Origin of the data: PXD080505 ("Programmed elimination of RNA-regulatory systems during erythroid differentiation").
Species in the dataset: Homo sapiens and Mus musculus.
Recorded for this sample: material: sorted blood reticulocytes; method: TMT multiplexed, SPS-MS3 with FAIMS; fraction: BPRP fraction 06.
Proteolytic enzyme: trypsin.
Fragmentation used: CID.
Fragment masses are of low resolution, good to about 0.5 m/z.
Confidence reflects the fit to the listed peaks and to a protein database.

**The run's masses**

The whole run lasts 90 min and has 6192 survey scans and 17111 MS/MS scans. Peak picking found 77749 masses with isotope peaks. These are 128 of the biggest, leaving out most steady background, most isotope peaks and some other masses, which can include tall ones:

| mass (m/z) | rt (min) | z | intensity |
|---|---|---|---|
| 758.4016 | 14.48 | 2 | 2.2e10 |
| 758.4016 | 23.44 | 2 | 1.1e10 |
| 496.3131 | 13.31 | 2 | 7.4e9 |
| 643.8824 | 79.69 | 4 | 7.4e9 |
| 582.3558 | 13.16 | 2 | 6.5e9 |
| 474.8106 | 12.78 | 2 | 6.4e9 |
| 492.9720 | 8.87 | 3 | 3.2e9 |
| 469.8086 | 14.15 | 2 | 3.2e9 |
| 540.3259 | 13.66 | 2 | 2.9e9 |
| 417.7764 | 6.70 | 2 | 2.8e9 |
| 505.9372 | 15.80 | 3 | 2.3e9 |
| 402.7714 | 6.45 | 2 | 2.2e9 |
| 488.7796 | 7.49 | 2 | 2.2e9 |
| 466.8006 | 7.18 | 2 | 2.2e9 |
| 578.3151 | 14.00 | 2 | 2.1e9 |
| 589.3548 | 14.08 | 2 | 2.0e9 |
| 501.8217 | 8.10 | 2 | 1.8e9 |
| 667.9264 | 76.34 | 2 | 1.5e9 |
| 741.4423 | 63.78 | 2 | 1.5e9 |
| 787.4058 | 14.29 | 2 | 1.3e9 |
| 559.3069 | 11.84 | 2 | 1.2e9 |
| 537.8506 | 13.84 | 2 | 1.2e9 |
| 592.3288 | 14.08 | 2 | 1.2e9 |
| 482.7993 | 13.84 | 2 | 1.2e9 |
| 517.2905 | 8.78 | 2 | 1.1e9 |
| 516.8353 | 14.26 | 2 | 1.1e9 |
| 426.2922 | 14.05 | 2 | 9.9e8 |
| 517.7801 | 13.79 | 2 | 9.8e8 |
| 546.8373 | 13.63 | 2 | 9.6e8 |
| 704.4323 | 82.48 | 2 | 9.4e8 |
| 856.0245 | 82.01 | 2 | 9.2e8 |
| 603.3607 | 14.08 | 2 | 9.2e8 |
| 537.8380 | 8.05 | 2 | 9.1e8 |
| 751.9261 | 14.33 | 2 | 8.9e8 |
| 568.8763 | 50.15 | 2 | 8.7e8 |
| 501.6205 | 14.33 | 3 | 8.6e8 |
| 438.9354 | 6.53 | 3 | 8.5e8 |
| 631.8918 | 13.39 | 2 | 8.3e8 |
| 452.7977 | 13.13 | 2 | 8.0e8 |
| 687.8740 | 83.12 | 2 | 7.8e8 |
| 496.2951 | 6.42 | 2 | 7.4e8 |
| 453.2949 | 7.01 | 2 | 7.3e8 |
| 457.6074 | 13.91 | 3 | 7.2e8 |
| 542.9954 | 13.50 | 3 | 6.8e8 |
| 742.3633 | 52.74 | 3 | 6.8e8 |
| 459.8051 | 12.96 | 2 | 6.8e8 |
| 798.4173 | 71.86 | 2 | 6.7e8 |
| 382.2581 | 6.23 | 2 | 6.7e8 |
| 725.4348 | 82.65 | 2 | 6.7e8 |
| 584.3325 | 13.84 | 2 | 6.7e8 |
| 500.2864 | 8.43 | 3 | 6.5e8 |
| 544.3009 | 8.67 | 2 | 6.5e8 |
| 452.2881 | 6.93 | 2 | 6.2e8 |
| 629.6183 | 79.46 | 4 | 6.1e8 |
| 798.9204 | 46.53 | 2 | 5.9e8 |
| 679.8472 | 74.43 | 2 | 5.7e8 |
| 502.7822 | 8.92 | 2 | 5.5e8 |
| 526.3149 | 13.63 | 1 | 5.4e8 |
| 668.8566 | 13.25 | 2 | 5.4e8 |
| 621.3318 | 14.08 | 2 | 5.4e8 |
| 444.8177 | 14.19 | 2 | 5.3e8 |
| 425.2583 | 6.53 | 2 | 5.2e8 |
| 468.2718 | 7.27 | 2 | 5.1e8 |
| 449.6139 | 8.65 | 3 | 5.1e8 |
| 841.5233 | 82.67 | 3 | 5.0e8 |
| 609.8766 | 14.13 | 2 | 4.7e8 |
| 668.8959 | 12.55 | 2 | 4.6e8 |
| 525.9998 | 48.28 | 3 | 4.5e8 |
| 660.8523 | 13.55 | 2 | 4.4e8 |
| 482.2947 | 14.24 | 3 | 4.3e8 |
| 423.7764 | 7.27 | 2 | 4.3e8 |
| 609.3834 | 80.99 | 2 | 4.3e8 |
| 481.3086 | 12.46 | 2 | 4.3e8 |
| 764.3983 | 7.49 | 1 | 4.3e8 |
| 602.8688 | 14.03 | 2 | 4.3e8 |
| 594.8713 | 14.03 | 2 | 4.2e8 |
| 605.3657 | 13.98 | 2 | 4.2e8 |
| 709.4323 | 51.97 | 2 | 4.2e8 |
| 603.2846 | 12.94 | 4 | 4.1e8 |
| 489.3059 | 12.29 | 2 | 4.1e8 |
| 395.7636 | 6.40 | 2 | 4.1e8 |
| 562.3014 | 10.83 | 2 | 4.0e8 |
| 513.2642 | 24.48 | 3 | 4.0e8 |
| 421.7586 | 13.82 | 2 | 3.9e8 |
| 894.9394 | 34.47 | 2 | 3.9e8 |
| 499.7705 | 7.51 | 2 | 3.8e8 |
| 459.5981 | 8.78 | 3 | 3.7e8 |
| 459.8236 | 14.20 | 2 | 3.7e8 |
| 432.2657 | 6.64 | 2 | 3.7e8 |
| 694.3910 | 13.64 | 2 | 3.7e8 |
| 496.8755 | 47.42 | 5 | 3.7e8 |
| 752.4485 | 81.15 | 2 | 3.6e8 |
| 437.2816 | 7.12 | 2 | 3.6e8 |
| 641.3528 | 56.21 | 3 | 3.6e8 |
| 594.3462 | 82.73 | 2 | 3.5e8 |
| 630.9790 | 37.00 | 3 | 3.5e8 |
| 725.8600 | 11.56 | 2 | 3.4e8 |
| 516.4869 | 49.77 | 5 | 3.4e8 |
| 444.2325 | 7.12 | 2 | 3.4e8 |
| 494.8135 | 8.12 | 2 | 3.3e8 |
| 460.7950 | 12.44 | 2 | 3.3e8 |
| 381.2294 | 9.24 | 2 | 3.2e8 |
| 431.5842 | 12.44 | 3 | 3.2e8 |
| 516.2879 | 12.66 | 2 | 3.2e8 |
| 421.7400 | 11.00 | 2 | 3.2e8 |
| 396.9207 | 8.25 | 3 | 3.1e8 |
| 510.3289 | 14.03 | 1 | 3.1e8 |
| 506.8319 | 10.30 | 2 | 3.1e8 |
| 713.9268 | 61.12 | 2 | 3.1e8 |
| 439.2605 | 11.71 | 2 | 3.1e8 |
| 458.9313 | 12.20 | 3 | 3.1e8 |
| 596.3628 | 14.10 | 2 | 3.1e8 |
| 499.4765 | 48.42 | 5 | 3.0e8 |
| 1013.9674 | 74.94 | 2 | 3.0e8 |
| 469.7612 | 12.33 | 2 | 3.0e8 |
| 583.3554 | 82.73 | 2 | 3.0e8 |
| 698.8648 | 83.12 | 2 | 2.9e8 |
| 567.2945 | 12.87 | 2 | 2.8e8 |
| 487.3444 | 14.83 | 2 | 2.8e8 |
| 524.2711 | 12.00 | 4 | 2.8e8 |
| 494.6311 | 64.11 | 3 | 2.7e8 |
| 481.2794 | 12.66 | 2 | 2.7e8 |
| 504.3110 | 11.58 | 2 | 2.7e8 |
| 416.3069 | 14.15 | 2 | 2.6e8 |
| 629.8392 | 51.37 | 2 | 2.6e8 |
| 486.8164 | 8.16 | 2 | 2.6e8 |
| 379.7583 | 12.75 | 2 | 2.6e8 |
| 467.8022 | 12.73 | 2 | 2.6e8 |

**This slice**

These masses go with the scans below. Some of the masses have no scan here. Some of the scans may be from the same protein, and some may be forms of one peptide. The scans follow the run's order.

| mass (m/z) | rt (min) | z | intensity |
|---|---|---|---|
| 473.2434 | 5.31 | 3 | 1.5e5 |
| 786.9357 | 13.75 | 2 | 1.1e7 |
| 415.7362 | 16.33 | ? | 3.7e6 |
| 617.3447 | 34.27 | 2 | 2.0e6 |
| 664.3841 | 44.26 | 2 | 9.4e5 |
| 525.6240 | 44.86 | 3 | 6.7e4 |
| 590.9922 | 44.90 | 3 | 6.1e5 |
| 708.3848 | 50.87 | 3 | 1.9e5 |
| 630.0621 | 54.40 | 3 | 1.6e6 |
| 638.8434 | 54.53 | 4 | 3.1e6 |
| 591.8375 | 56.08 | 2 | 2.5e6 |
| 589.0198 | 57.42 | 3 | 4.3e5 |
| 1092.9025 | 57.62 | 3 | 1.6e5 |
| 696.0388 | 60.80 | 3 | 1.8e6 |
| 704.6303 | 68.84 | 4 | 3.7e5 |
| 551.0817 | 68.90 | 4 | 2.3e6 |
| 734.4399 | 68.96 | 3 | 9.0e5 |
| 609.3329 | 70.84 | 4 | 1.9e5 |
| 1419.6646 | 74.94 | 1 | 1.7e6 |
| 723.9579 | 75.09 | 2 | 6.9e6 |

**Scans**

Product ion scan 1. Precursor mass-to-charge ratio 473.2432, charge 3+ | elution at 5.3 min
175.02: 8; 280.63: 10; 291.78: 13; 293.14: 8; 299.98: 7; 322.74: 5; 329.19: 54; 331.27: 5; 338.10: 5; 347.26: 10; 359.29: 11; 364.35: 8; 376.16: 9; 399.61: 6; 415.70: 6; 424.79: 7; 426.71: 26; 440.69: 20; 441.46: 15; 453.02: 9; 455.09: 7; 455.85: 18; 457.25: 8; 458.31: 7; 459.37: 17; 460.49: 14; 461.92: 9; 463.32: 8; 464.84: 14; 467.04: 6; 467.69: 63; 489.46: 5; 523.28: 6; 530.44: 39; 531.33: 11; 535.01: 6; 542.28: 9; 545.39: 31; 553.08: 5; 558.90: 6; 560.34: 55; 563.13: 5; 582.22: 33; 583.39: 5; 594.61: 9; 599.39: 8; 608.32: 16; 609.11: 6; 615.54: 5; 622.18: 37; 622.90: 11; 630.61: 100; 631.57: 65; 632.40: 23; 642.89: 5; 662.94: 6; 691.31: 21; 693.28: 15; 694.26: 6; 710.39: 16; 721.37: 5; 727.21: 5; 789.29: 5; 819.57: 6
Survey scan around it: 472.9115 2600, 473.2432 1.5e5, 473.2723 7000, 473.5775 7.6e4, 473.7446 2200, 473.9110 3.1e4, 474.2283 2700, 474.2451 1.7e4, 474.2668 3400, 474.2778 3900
Peak labels:
ion	m/z
y1	175.02
y3	329.19
a1	331.27
b1	359.29
y6++	364.35
y9++	530.44
b3-H2O	542.28
b7++	545.39
b3	560.34
y5	599.39
b9++	622.18
b4	691.31
b5	819.57
Sequence: [TMT6plex]-ENSMQNRPGR (fairly confident)
Protein: Tudor domain-containing protein 3 (Tdrd3, Q91W18)

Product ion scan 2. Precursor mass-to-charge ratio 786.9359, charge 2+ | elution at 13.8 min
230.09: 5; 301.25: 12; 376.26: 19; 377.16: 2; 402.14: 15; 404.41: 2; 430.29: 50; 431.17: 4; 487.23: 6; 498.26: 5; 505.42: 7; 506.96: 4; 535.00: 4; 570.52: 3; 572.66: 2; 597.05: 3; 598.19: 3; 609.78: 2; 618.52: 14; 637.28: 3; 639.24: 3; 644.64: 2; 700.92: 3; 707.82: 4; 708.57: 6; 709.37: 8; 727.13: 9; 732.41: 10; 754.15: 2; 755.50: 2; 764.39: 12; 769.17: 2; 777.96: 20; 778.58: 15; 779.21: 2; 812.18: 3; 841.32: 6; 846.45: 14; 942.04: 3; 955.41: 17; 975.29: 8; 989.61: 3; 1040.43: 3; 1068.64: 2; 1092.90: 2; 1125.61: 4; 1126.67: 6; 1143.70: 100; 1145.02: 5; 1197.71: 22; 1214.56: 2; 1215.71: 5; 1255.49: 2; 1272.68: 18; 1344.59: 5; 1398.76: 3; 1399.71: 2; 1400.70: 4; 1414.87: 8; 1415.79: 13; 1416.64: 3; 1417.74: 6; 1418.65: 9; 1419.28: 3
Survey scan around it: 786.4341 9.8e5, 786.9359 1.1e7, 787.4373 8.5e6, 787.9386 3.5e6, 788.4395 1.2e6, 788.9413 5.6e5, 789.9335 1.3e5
Peak labels:
ion	m/z
b1	301.25
y1	376.26
y1 isotope	377.16
a2	402.14
b2	430.29
b2 isotope	431.17
y2-H2O	487.23
y2	505.42
a4	570.52
b4	598.19
y3	618.52
b5-H2O	709.37
b5	727.13
y4	732.41
prec-H2O++	777.96
b6	841.32
y5	846.45
b7	955.41
b8	1068.64
y8-H2O	1125.61
y8-NH3	1126.67
y8	1143.70
b9	1197.71
y9	1272.68
Sequence: [TMT6plex]-AEPAENNLEK[TMT6plex] (confident)
Protein: Aquaporin-9 (Aqp9, Q9JJJ3)

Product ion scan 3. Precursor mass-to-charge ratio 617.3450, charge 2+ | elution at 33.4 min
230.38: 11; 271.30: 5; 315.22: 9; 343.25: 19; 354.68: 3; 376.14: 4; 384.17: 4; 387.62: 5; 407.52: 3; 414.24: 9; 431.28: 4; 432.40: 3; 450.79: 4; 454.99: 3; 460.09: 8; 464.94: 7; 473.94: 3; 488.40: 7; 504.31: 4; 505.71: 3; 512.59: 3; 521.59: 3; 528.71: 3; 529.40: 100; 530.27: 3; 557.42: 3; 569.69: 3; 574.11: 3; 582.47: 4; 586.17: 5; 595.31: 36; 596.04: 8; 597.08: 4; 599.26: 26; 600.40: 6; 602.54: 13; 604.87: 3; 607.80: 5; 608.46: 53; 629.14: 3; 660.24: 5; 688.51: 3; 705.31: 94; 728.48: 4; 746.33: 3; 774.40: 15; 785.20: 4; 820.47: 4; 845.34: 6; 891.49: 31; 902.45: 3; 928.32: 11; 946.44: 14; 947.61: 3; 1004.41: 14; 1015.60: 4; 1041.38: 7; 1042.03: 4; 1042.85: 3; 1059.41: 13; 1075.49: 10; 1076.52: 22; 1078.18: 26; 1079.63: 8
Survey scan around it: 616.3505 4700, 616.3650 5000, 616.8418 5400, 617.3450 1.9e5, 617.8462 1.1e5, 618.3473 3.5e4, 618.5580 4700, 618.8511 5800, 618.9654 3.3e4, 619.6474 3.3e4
Peak labels:
ion	m/z
a1	315.22
b1	343.25
b2	414.24
b3	529.40
b3 isotope	530.27
prec-H2O++	608.46
b4	660.24
y6	705.31
a5	746.33
b5	774.40
y7	820.47
b6	845.34
y8	891.49
b7-H2O	928.32
b7	946.44
b7 isotope	947.61
b8	1059.41
Sequence: [TMT6plex]-LADMNATIR (confident)
Protein: Ferroportin (Slc40a1, Q9JHI9)

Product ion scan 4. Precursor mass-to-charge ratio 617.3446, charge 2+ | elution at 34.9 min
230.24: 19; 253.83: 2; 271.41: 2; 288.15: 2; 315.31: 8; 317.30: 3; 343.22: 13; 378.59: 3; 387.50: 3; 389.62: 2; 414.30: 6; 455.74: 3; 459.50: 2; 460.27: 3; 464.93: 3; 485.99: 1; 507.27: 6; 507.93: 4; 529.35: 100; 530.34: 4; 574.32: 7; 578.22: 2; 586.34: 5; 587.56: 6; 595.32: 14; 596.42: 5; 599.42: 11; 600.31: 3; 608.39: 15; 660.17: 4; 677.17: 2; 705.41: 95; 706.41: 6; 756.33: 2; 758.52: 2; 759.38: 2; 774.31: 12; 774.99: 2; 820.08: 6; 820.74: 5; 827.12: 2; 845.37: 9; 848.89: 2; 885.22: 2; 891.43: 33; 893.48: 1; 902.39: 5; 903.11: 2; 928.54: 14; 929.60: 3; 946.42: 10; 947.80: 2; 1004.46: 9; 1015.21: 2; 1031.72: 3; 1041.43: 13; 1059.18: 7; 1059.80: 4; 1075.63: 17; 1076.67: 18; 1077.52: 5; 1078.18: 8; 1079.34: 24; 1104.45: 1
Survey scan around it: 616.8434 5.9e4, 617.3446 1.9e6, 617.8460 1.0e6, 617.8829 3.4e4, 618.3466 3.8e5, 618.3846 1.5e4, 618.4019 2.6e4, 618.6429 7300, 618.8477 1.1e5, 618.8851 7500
Same precursor as scan 3, but 2 min later. Shared peaks include that scan's b1, b2, b3, b5, b6, b7, y6 and y8.
Peak labels:
ion	m/z
y2	288.15
a1	315.31
b1	343.22
b2	414.30
y4	460.27
b3	529.35
b3 isotope	530.34
y5	574.32
prec-H2O++	608.39
y6	705.41
y6 isotope	706.41
b5-H2O	756.33
b5	774.31
b6	845.37
y8	891.43
b7-H2O	928.54
b7-H2O isotope	929.60
b7	946.42
b8-H2O	1041.43
Sequence: [TMT6plex]-LADMNATIR (confident)
Protein: Ferroportin (Slc40a1, Q9JHI9)

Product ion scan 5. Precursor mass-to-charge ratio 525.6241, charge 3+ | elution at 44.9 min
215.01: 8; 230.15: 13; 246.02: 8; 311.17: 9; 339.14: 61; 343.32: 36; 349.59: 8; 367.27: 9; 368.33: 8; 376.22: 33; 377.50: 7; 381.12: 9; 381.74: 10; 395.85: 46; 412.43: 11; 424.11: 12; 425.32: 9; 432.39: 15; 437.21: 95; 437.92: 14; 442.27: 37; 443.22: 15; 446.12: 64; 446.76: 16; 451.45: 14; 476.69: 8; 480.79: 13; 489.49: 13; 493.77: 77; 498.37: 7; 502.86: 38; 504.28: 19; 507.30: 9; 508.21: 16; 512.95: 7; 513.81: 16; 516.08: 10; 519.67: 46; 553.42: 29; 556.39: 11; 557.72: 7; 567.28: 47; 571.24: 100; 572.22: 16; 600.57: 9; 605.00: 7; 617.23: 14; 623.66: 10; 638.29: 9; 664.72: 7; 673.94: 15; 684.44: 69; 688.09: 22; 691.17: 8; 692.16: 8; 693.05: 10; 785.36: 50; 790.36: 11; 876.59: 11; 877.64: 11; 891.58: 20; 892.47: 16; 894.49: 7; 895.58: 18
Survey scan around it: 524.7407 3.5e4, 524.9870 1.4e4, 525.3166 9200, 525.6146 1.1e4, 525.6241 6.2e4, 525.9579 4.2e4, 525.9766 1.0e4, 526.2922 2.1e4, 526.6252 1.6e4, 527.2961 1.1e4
Peak labels:
ion	m/z
y2	246.02
a1 or b3++	339.14
y3	343.32
b1	367.27
b4++	395.85
b5-H2O++	437.21
y4	442.27
y4 isotope	443.22
b5++	446.12
b6-H2O++	493.77
b6++	502.86
prec-H2O+++	519.67
b7++	567.28
y5	571.24
y5 isotope	572.22
y10++	605.00
b8++	617.23
y6	684.44
y7	785.36
b4	790.36
b5	891.58
Sequence: [TMT6plex]-HYM[Oxidation]ITLEVPAR (confident)
Protein: Mitochondrial chaperone BCS1 (Bcs1l, Q9CZP5)

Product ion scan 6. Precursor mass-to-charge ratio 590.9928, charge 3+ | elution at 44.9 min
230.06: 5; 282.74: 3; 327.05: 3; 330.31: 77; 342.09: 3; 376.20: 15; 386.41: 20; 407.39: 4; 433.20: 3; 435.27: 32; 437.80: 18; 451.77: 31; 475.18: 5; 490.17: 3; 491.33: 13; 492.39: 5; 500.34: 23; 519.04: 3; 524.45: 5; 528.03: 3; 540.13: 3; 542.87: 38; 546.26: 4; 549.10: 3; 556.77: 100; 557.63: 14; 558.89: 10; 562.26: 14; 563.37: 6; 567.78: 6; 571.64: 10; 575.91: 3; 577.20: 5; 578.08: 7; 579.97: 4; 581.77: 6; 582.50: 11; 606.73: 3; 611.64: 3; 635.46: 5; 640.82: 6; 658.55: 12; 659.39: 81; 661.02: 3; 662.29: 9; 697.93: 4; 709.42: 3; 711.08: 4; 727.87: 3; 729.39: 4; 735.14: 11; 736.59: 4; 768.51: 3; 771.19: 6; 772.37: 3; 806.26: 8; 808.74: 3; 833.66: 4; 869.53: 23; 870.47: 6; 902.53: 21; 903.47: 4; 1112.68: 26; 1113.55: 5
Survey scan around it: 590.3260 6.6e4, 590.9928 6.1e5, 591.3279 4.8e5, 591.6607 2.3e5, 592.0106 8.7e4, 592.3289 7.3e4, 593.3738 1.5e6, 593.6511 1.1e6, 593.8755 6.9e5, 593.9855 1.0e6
Peak labels:
ion	m/z
y4++	330.31
y1	376.20
b4++	386.41
y6++	435.27
b5++	451.77
y2	491.33
y2 isotope	492.39
b6++	500.34
b7++	556.77
y3	562.26
y3 isotope	563.37
b9++	640.82
y4	659.39
y6	869.53
y6 isotope	870.47
b5	902.53
b5 isotope	903.47
b7	1112.68
b7 isotope	1113.55
Sequence: [TMT6plex]-HEQFMPIPADK[TMT6plex] (confident)
Protein: Protein PRRC2C (Prrc2c, Q3TLH4)

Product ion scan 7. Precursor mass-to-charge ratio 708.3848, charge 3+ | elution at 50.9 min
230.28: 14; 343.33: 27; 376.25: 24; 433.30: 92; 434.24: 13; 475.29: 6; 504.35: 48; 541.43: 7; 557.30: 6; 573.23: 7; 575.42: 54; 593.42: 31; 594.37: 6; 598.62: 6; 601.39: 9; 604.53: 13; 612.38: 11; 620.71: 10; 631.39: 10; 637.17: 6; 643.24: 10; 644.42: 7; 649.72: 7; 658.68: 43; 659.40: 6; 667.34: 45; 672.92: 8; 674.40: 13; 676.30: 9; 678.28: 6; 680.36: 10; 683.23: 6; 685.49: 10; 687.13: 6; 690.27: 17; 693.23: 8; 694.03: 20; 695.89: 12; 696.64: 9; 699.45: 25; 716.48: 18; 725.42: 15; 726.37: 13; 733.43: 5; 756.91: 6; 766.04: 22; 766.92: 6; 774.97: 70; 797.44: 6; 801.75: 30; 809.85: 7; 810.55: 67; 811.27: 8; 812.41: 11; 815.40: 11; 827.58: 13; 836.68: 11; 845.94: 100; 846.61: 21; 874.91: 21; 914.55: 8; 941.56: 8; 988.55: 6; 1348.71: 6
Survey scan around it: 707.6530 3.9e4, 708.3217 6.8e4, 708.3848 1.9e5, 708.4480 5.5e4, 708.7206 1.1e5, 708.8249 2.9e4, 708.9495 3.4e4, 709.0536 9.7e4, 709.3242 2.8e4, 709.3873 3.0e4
Peak labels:
ion	m/z
b1	343.33
y1	376.25
y2	433.30
y2 isotope	434.24
y3	504.35
y4-H2O	557.30
y4	575.42
y5	674.40
y12++	699.45
b12-H2O++	716.48
b12++	725.42
b13-H2O++	766.04
b13++	774.97
b14-H2O++	801.75
b14++	810.55
b6	827.58
b15++	845.94
b16++	874.91
b7	914.55
Sequence: [TMT6plex]-LPSAQTSN[Deamidated]GTDFVAAGK[TMT6plex] (fairly confident)
Protein: Protein PRRC2C (Prrc2c, Q3TLH4)

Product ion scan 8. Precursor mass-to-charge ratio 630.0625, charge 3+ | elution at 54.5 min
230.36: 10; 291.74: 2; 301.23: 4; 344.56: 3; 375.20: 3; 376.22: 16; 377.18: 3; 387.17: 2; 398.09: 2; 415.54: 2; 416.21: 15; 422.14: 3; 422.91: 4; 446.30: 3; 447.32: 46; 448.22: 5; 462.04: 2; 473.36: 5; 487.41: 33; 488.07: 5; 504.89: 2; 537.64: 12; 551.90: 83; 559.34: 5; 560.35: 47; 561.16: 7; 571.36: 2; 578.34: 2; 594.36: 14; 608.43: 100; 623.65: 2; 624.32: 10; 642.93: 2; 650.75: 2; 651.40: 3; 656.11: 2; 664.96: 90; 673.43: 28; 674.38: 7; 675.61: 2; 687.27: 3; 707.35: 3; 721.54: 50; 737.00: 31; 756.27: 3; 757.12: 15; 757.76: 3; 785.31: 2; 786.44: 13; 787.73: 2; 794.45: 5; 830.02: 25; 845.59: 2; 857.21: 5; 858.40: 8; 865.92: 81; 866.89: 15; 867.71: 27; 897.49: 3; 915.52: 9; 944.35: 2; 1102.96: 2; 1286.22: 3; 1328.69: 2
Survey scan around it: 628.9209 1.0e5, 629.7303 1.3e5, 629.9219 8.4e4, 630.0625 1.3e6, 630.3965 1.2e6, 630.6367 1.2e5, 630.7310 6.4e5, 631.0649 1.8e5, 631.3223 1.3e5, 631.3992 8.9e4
Peak labels:
ion	m/z
b1	301.23
y1	376.22
y1 isotope	377.18
b3++	387.17
b2	416.21
b4++	422.91
y2	447.32
y2 isotope	448.22
b5++	487.41
b6++	551.90
y3	560.35
y3 isotope	561.16
b7++	608.43
prec-H2O+++	624.32
b8++	664.96
y4	673.43
y4 isotope	674.38
b9++	721.54
y9++	737.00
b10++	757.12
y5	786.44
y10++	794.45
y6	915.52
b8	1328.69
Sequence: [TMT6plex]-ADK[TMT6plex]AEEIIIAK[TMT6plex] (confident)
Protein: Tubulin-specific chaperone E (Tbce, Q8CIV8)

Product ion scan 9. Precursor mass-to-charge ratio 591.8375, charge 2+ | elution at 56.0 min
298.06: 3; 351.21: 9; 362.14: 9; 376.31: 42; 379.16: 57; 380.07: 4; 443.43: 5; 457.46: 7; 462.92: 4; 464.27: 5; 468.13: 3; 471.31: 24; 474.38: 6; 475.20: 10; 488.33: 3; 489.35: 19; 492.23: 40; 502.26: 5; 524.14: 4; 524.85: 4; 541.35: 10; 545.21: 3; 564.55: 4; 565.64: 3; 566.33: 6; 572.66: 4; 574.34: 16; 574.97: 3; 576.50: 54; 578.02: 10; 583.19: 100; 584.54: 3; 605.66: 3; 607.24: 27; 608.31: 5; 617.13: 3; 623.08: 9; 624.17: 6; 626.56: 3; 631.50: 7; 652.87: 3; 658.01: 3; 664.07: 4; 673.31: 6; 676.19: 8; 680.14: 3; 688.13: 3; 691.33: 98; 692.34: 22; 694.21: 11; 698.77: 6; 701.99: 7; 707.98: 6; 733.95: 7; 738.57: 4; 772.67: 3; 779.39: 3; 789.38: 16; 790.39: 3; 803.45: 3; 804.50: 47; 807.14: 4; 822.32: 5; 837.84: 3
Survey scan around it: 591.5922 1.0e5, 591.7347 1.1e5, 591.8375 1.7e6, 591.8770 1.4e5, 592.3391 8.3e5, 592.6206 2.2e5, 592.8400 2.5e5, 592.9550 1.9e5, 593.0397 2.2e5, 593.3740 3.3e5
Peak labels:
ion	m/z
a3	351.21
b3-NH3	362.14
y1	376.31
b3	379.16
b3 isotope	380.07
a4	464.27
b4-NH3	475.20
b4	492.23
y3	576.50
prec-H2O++	583.19
b5	607.24
b5 isotope	608.31
y4-H2O	673.31
y4	691.33
y4 isotope	692.34
a7	779.39
b7-H2O	789.38
y5	804.50
Sequence: LHQLDAEK[TMT6plex] (fairly confident)
Protein: Tripeptidyl-peptidase 2 (Tpp2, Q64514)

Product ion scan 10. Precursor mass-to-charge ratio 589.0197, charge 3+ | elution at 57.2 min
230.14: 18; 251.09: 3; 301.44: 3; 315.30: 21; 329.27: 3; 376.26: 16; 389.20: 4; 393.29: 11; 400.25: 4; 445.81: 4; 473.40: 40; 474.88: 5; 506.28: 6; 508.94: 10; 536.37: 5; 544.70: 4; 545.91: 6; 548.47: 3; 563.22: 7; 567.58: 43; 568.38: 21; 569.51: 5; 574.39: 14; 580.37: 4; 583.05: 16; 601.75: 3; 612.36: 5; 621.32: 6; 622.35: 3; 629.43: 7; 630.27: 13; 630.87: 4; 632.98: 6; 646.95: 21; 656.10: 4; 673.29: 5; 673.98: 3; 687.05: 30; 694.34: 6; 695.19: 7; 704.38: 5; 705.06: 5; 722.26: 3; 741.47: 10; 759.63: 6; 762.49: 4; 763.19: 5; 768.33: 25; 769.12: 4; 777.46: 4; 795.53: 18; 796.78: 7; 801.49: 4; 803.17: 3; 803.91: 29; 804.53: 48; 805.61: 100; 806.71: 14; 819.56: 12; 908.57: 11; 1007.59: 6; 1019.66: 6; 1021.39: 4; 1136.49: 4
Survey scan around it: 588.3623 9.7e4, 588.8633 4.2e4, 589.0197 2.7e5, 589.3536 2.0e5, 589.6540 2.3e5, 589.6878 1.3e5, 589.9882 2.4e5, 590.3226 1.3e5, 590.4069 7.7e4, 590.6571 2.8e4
Peak labels:
ion	m/z
y3++	315.30
y1	376.26
b1	393.29
b6-H2O++	445.81
y2	473.40
b2	506.28
y7++	536.37
prec-H2O+++	583.05
y3	629.43
y9++	630.27
b9++	646.95
y10++	687.05
b4	694.34
y4-NH3	741.47
b5-H2O	777.46
b5	795.53
b6	908.57
b7	1007.59
Sequence: [TMT6plex]-YLGMTLVERPK[TMT6plex] (confident)
Protein: Low density lipoprotein receptor adapter protein 1 (Ldlrap1, Q8C142)

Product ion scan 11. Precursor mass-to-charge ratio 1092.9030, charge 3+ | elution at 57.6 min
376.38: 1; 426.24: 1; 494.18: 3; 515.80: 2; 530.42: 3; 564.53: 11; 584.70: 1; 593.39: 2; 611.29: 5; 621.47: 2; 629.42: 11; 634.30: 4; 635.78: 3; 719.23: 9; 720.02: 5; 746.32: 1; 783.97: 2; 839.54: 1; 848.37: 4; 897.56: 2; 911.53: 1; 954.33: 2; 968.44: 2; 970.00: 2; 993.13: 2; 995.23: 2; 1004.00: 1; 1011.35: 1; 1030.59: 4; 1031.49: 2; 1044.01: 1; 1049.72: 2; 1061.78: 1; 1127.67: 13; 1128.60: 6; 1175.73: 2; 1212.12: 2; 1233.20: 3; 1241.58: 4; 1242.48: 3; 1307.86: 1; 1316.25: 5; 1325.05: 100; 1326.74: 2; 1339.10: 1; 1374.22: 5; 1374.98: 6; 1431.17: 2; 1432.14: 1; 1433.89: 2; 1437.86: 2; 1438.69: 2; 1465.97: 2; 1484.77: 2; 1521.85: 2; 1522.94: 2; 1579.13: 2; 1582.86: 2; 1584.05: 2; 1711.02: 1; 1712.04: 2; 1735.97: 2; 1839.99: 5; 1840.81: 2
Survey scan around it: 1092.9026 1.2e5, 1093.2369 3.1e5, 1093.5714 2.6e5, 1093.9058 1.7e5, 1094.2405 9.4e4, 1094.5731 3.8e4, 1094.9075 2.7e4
Peak labels:
ion	m/z
y9++	564.53
b6-H2O	611.29
y10++	621.47
b6	629.42
y4	634.30
y12++	719.23
y15++	897.56
y8	1030.59
y8 isotope	1031.49
y9	1127.67
y21++	1175.73
y10	1241.58
y10 isotope	1242.48
y24++	1325.05
y25++	1374.22
b16	1582.86
b16 isotope	1584.05
b18	1839.99
b18 isotope	1840.81
Sequence: TSEVLVPSNGTANNVVQEPVNPPADISGNK[TMT6plex] (fairly confident)
Protein: Protein PRRC2C (Prrc2c, Q3TLH4)

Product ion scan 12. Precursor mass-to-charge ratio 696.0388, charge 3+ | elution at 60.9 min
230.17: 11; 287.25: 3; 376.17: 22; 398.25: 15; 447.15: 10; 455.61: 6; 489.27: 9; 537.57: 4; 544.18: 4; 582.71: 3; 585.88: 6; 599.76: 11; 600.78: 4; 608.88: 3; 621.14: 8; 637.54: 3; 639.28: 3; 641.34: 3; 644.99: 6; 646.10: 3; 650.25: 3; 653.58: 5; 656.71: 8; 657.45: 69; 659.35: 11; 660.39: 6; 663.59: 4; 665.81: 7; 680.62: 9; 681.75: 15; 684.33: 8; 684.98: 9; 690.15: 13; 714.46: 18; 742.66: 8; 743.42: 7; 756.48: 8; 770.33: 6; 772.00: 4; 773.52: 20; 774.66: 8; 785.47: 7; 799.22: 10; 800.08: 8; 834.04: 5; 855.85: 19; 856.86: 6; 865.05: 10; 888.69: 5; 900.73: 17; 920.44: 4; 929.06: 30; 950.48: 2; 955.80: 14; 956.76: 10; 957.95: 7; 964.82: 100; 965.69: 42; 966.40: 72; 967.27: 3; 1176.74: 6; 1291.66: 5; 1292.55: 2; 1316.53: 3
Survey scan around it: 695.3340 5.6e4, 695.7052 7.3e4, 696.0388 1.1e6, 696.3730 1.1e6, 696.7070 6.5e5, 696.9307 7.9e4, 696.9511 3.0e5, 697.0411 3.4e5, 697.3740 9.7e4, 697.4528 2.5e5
Peak labels: no assignments
Sequence: none found

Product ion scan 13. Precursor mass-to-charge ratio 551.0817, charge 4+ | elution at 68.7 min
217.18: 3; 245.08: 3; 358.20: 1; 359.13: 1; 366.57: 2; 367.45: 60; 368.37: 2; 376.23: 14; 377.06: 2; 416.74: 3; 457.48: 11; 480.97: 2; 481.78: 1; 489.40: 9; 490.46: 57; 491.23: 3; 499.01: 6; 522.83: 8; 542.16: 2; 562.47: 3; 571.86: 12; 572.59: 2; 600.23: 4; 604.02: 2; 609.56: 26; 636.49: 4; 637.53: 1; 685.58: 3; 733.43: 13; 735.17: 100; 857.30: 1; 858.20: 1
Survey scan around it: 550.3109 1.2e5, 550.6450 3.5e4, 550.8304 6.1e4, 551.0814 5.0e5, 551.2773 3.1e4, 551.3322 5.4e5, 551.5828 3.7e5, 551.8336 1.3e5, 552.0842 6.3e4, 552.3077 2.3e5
Peak labels:
ion	m/z
b1 or y4++	367.45
y1	376.23
y1 isotope	377.06
y5++	416.74
b8+++	457.48
y2	489.40
b9+++	490.46
b5++	499.01
b10+++	522.83
b11+++	571.86
b12+++	609.56
y3	636.49
y3 isotope	637.53
b8++	685.58
y4	733.43
b9++	735.17
Sequence: [TMT6plex]-HANSK[TMT6plex]PFEVPFLK[TMT6plex] (confident)
Protein: ADP-sugar pyrophosphatase (Nudt5, Q9JKX6)

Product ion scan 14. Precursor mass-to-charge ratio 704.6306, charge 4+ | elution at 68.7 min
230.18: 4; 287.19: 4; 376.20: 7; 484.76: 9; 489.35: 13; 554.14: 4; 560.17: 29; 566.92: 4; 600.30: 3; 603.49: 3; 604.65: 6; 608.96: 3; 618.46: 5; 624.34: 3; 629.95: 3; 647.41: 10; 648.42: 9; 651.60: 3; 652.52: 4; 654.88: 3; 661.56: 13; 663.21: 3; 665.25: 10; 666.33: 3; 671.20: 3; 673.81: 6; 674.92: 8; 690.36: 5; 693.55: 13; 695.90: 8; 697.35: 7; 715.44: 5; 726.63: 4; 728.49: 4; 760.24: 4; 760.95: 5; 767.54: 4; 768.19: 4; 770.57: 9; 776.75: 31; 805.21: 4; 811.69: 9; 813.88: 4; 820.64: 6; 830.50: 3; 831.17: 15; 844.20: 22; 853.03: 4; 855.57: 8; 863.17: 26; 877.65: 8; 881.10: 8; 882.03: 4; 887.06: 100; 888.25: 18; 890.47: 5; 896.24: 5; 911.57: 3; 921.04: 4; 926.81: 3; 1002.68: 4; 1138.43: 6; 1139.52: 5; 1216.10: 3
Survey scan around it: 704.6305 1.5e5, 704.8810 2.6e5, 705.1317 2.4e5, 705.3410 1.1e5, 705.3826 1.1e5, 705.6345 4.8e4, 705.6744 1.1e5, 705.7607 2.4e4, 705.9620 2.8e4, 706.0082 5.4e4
Peak labels: no assignments
Sequence: unassigned

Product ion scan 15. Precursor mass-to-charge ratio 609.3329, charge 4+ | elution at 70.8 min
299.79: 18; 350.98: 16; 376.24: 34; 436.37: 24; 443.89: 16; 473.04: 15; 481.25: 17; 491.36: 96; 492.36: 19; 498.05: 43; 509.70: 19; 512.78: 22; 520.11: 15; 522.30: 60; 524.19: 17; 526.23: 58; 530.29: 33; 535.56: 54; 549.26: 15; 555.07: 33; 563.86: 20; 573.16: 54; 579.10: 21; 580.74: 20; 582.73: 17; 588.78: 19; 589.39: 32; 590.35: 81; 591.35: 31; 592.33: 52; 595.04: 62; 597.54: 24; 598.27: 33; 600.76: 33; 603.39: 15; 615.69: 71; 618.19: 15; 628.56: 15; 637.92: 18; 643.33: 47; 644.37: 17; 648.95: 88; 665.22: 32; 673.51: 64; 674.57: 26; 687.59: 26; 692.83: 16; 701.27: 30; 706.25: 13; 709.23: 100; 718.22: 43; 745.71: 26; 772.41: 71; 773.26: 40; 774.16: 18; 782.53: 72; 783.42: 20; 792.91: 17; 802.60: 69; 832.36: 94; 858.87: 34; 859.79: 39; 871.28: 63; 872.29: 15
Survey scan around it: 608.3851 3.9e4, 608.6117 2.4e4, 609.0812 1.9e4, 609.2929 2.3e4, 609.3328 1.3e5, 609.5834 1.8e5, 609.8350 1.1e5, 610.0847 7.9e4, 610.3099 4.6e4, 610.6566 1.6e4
Peak labels: no assignments
Sequence: no peptide assigned

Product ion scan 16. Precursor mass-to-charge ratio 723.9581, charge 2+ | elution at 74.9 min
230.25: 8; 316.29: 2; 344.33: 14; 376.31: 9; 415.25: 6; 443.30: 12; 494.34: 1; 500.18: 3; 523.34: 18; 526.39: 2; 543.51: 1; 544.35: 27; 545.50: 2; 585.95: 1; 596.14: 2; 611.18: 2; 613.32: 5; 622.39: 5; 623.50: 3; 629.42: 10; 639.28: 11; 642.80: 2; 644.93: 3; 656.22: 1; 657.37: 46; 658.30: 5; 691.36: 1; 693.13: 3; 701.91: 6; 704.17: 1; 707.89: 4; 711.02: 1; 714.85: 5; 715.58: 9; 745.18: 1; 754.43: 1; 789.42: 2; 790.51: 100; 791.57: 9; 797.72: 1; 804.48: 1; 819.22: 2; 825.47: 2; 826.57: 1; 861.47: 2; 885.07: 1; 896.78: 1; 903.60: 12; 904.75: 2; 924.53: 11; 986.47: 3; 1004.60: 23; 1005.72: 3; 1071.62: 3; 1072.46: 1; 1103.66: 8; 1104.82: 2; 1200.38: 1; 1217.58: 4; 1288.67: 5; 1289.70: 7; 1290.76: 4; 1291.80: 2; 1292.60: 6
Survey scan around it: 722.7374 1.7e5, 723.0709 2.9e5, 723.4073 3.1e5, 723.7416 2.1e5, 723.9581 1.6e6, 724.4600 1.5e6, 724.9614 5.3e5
Peak labels:
ion	m/z
a1	316.29
b1	344.33
y1	376.31
a2	415.25
b2	443.30
y2	523.34
b3	544.35
b3 isotope	545.50
y3	622.39
y3 isotope	623.50
a4	629.42
b4-H2O	639.28
b4	657.37
b4 isotope	658.30
b5	754.43
y5	790.51
y5 isotope	791.57
b6	825.47
b6 isotope	826.57
y6	903.60
y6 isotope	904.75
b7	924.53
y7	1004.60
y7 isotope	1005.72
b8	1071.62
b8 isotope	1072.46
y8	1103.66
y8 isotope	1104.82
Sequence: [TMT6plex]-NVTLPAVFK[TMT6plex] (confident)
Protein: Large ribosomal subunit protein uL4 (Rpl4, Q9D8E6)

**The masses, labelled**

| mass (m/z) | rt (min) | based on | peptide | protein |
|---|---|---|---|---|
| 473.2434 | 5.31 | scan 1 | [TMT6plex]-ENSMQNRPGR | Tdrd3 |
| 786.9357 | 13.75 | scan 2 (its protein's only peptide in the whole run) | [TMT6plex]-AEPAENNLEK[TMT6plex] | Aqp9 (rests on one peptide) |
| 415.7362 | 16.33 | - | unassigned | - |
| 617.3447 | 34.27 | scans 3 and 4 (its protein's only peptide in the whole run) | [TMT6plex]-LADMNATIR | Slc40a1 (rests on one peptide) |
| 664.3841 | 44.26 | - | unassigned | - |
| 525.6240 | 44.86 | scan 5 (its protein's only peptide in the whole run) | [TMT6plex]-HYM[Oxidation]ITLEVPAR | Bcs1l (rests on one peptide) |
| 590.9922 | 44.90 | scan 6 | [TMT6plex]-HEQFMPIPADK[TMT6plex] | Prrc2c |
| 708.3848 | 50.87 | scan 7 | [TMT6plex]-LPSAQTSN[Deamidated]GTDFVAAGK[TMT6plex] | Prrc2c |
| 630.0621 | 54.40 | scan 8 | [TMT6plex]-ADK[TMT6plex]AEEIIIAK[TMT6plex] | Tbce |
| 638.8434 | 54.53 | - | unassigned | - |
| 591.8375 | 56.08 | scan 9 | LHQLDAEK[TMT6plex] | Tpp2 |
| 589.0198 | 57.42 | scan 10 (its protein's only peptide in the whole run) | [TMT6plex]-YLGMTLVERPK[TMT6plex] | Ldlrap1 (rests on one peptide) |
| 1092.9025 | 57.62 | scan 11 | TSEVLVPSNGTANNVVQEPVNPPADISGNK[TMT6plex] | Prrc2c |
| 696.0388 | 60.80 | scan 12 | unassigned | - |
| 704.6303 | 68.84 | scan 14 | unassigned | - |
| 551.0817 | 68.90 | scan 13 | [TMT6plex]-HANSK[TMT6plex]PFEVPFLK[TMT6plex] | Nudt5 |
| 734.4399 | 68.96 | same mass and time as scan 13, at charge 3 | [TMT6plex]-HANSK[TMT6plex]PFEVPFLK[TMT6plex] | Nudt5 |
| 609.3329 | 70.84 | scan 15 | unassigned | - |
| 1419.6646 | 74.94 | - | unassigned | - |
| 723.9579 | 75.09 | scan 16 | [TMT6plex]-NVTLPAVFK[TMT6plex] | Rpl4 |

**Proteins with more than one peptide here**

- Scans 6, 7 and 11: 3 peptides of Protein PRRC2C (Prrc2c, Q3TLH4). These scans cover residues 1367-1377, 1422-1451 and 1912-1928 of its 2846 residues.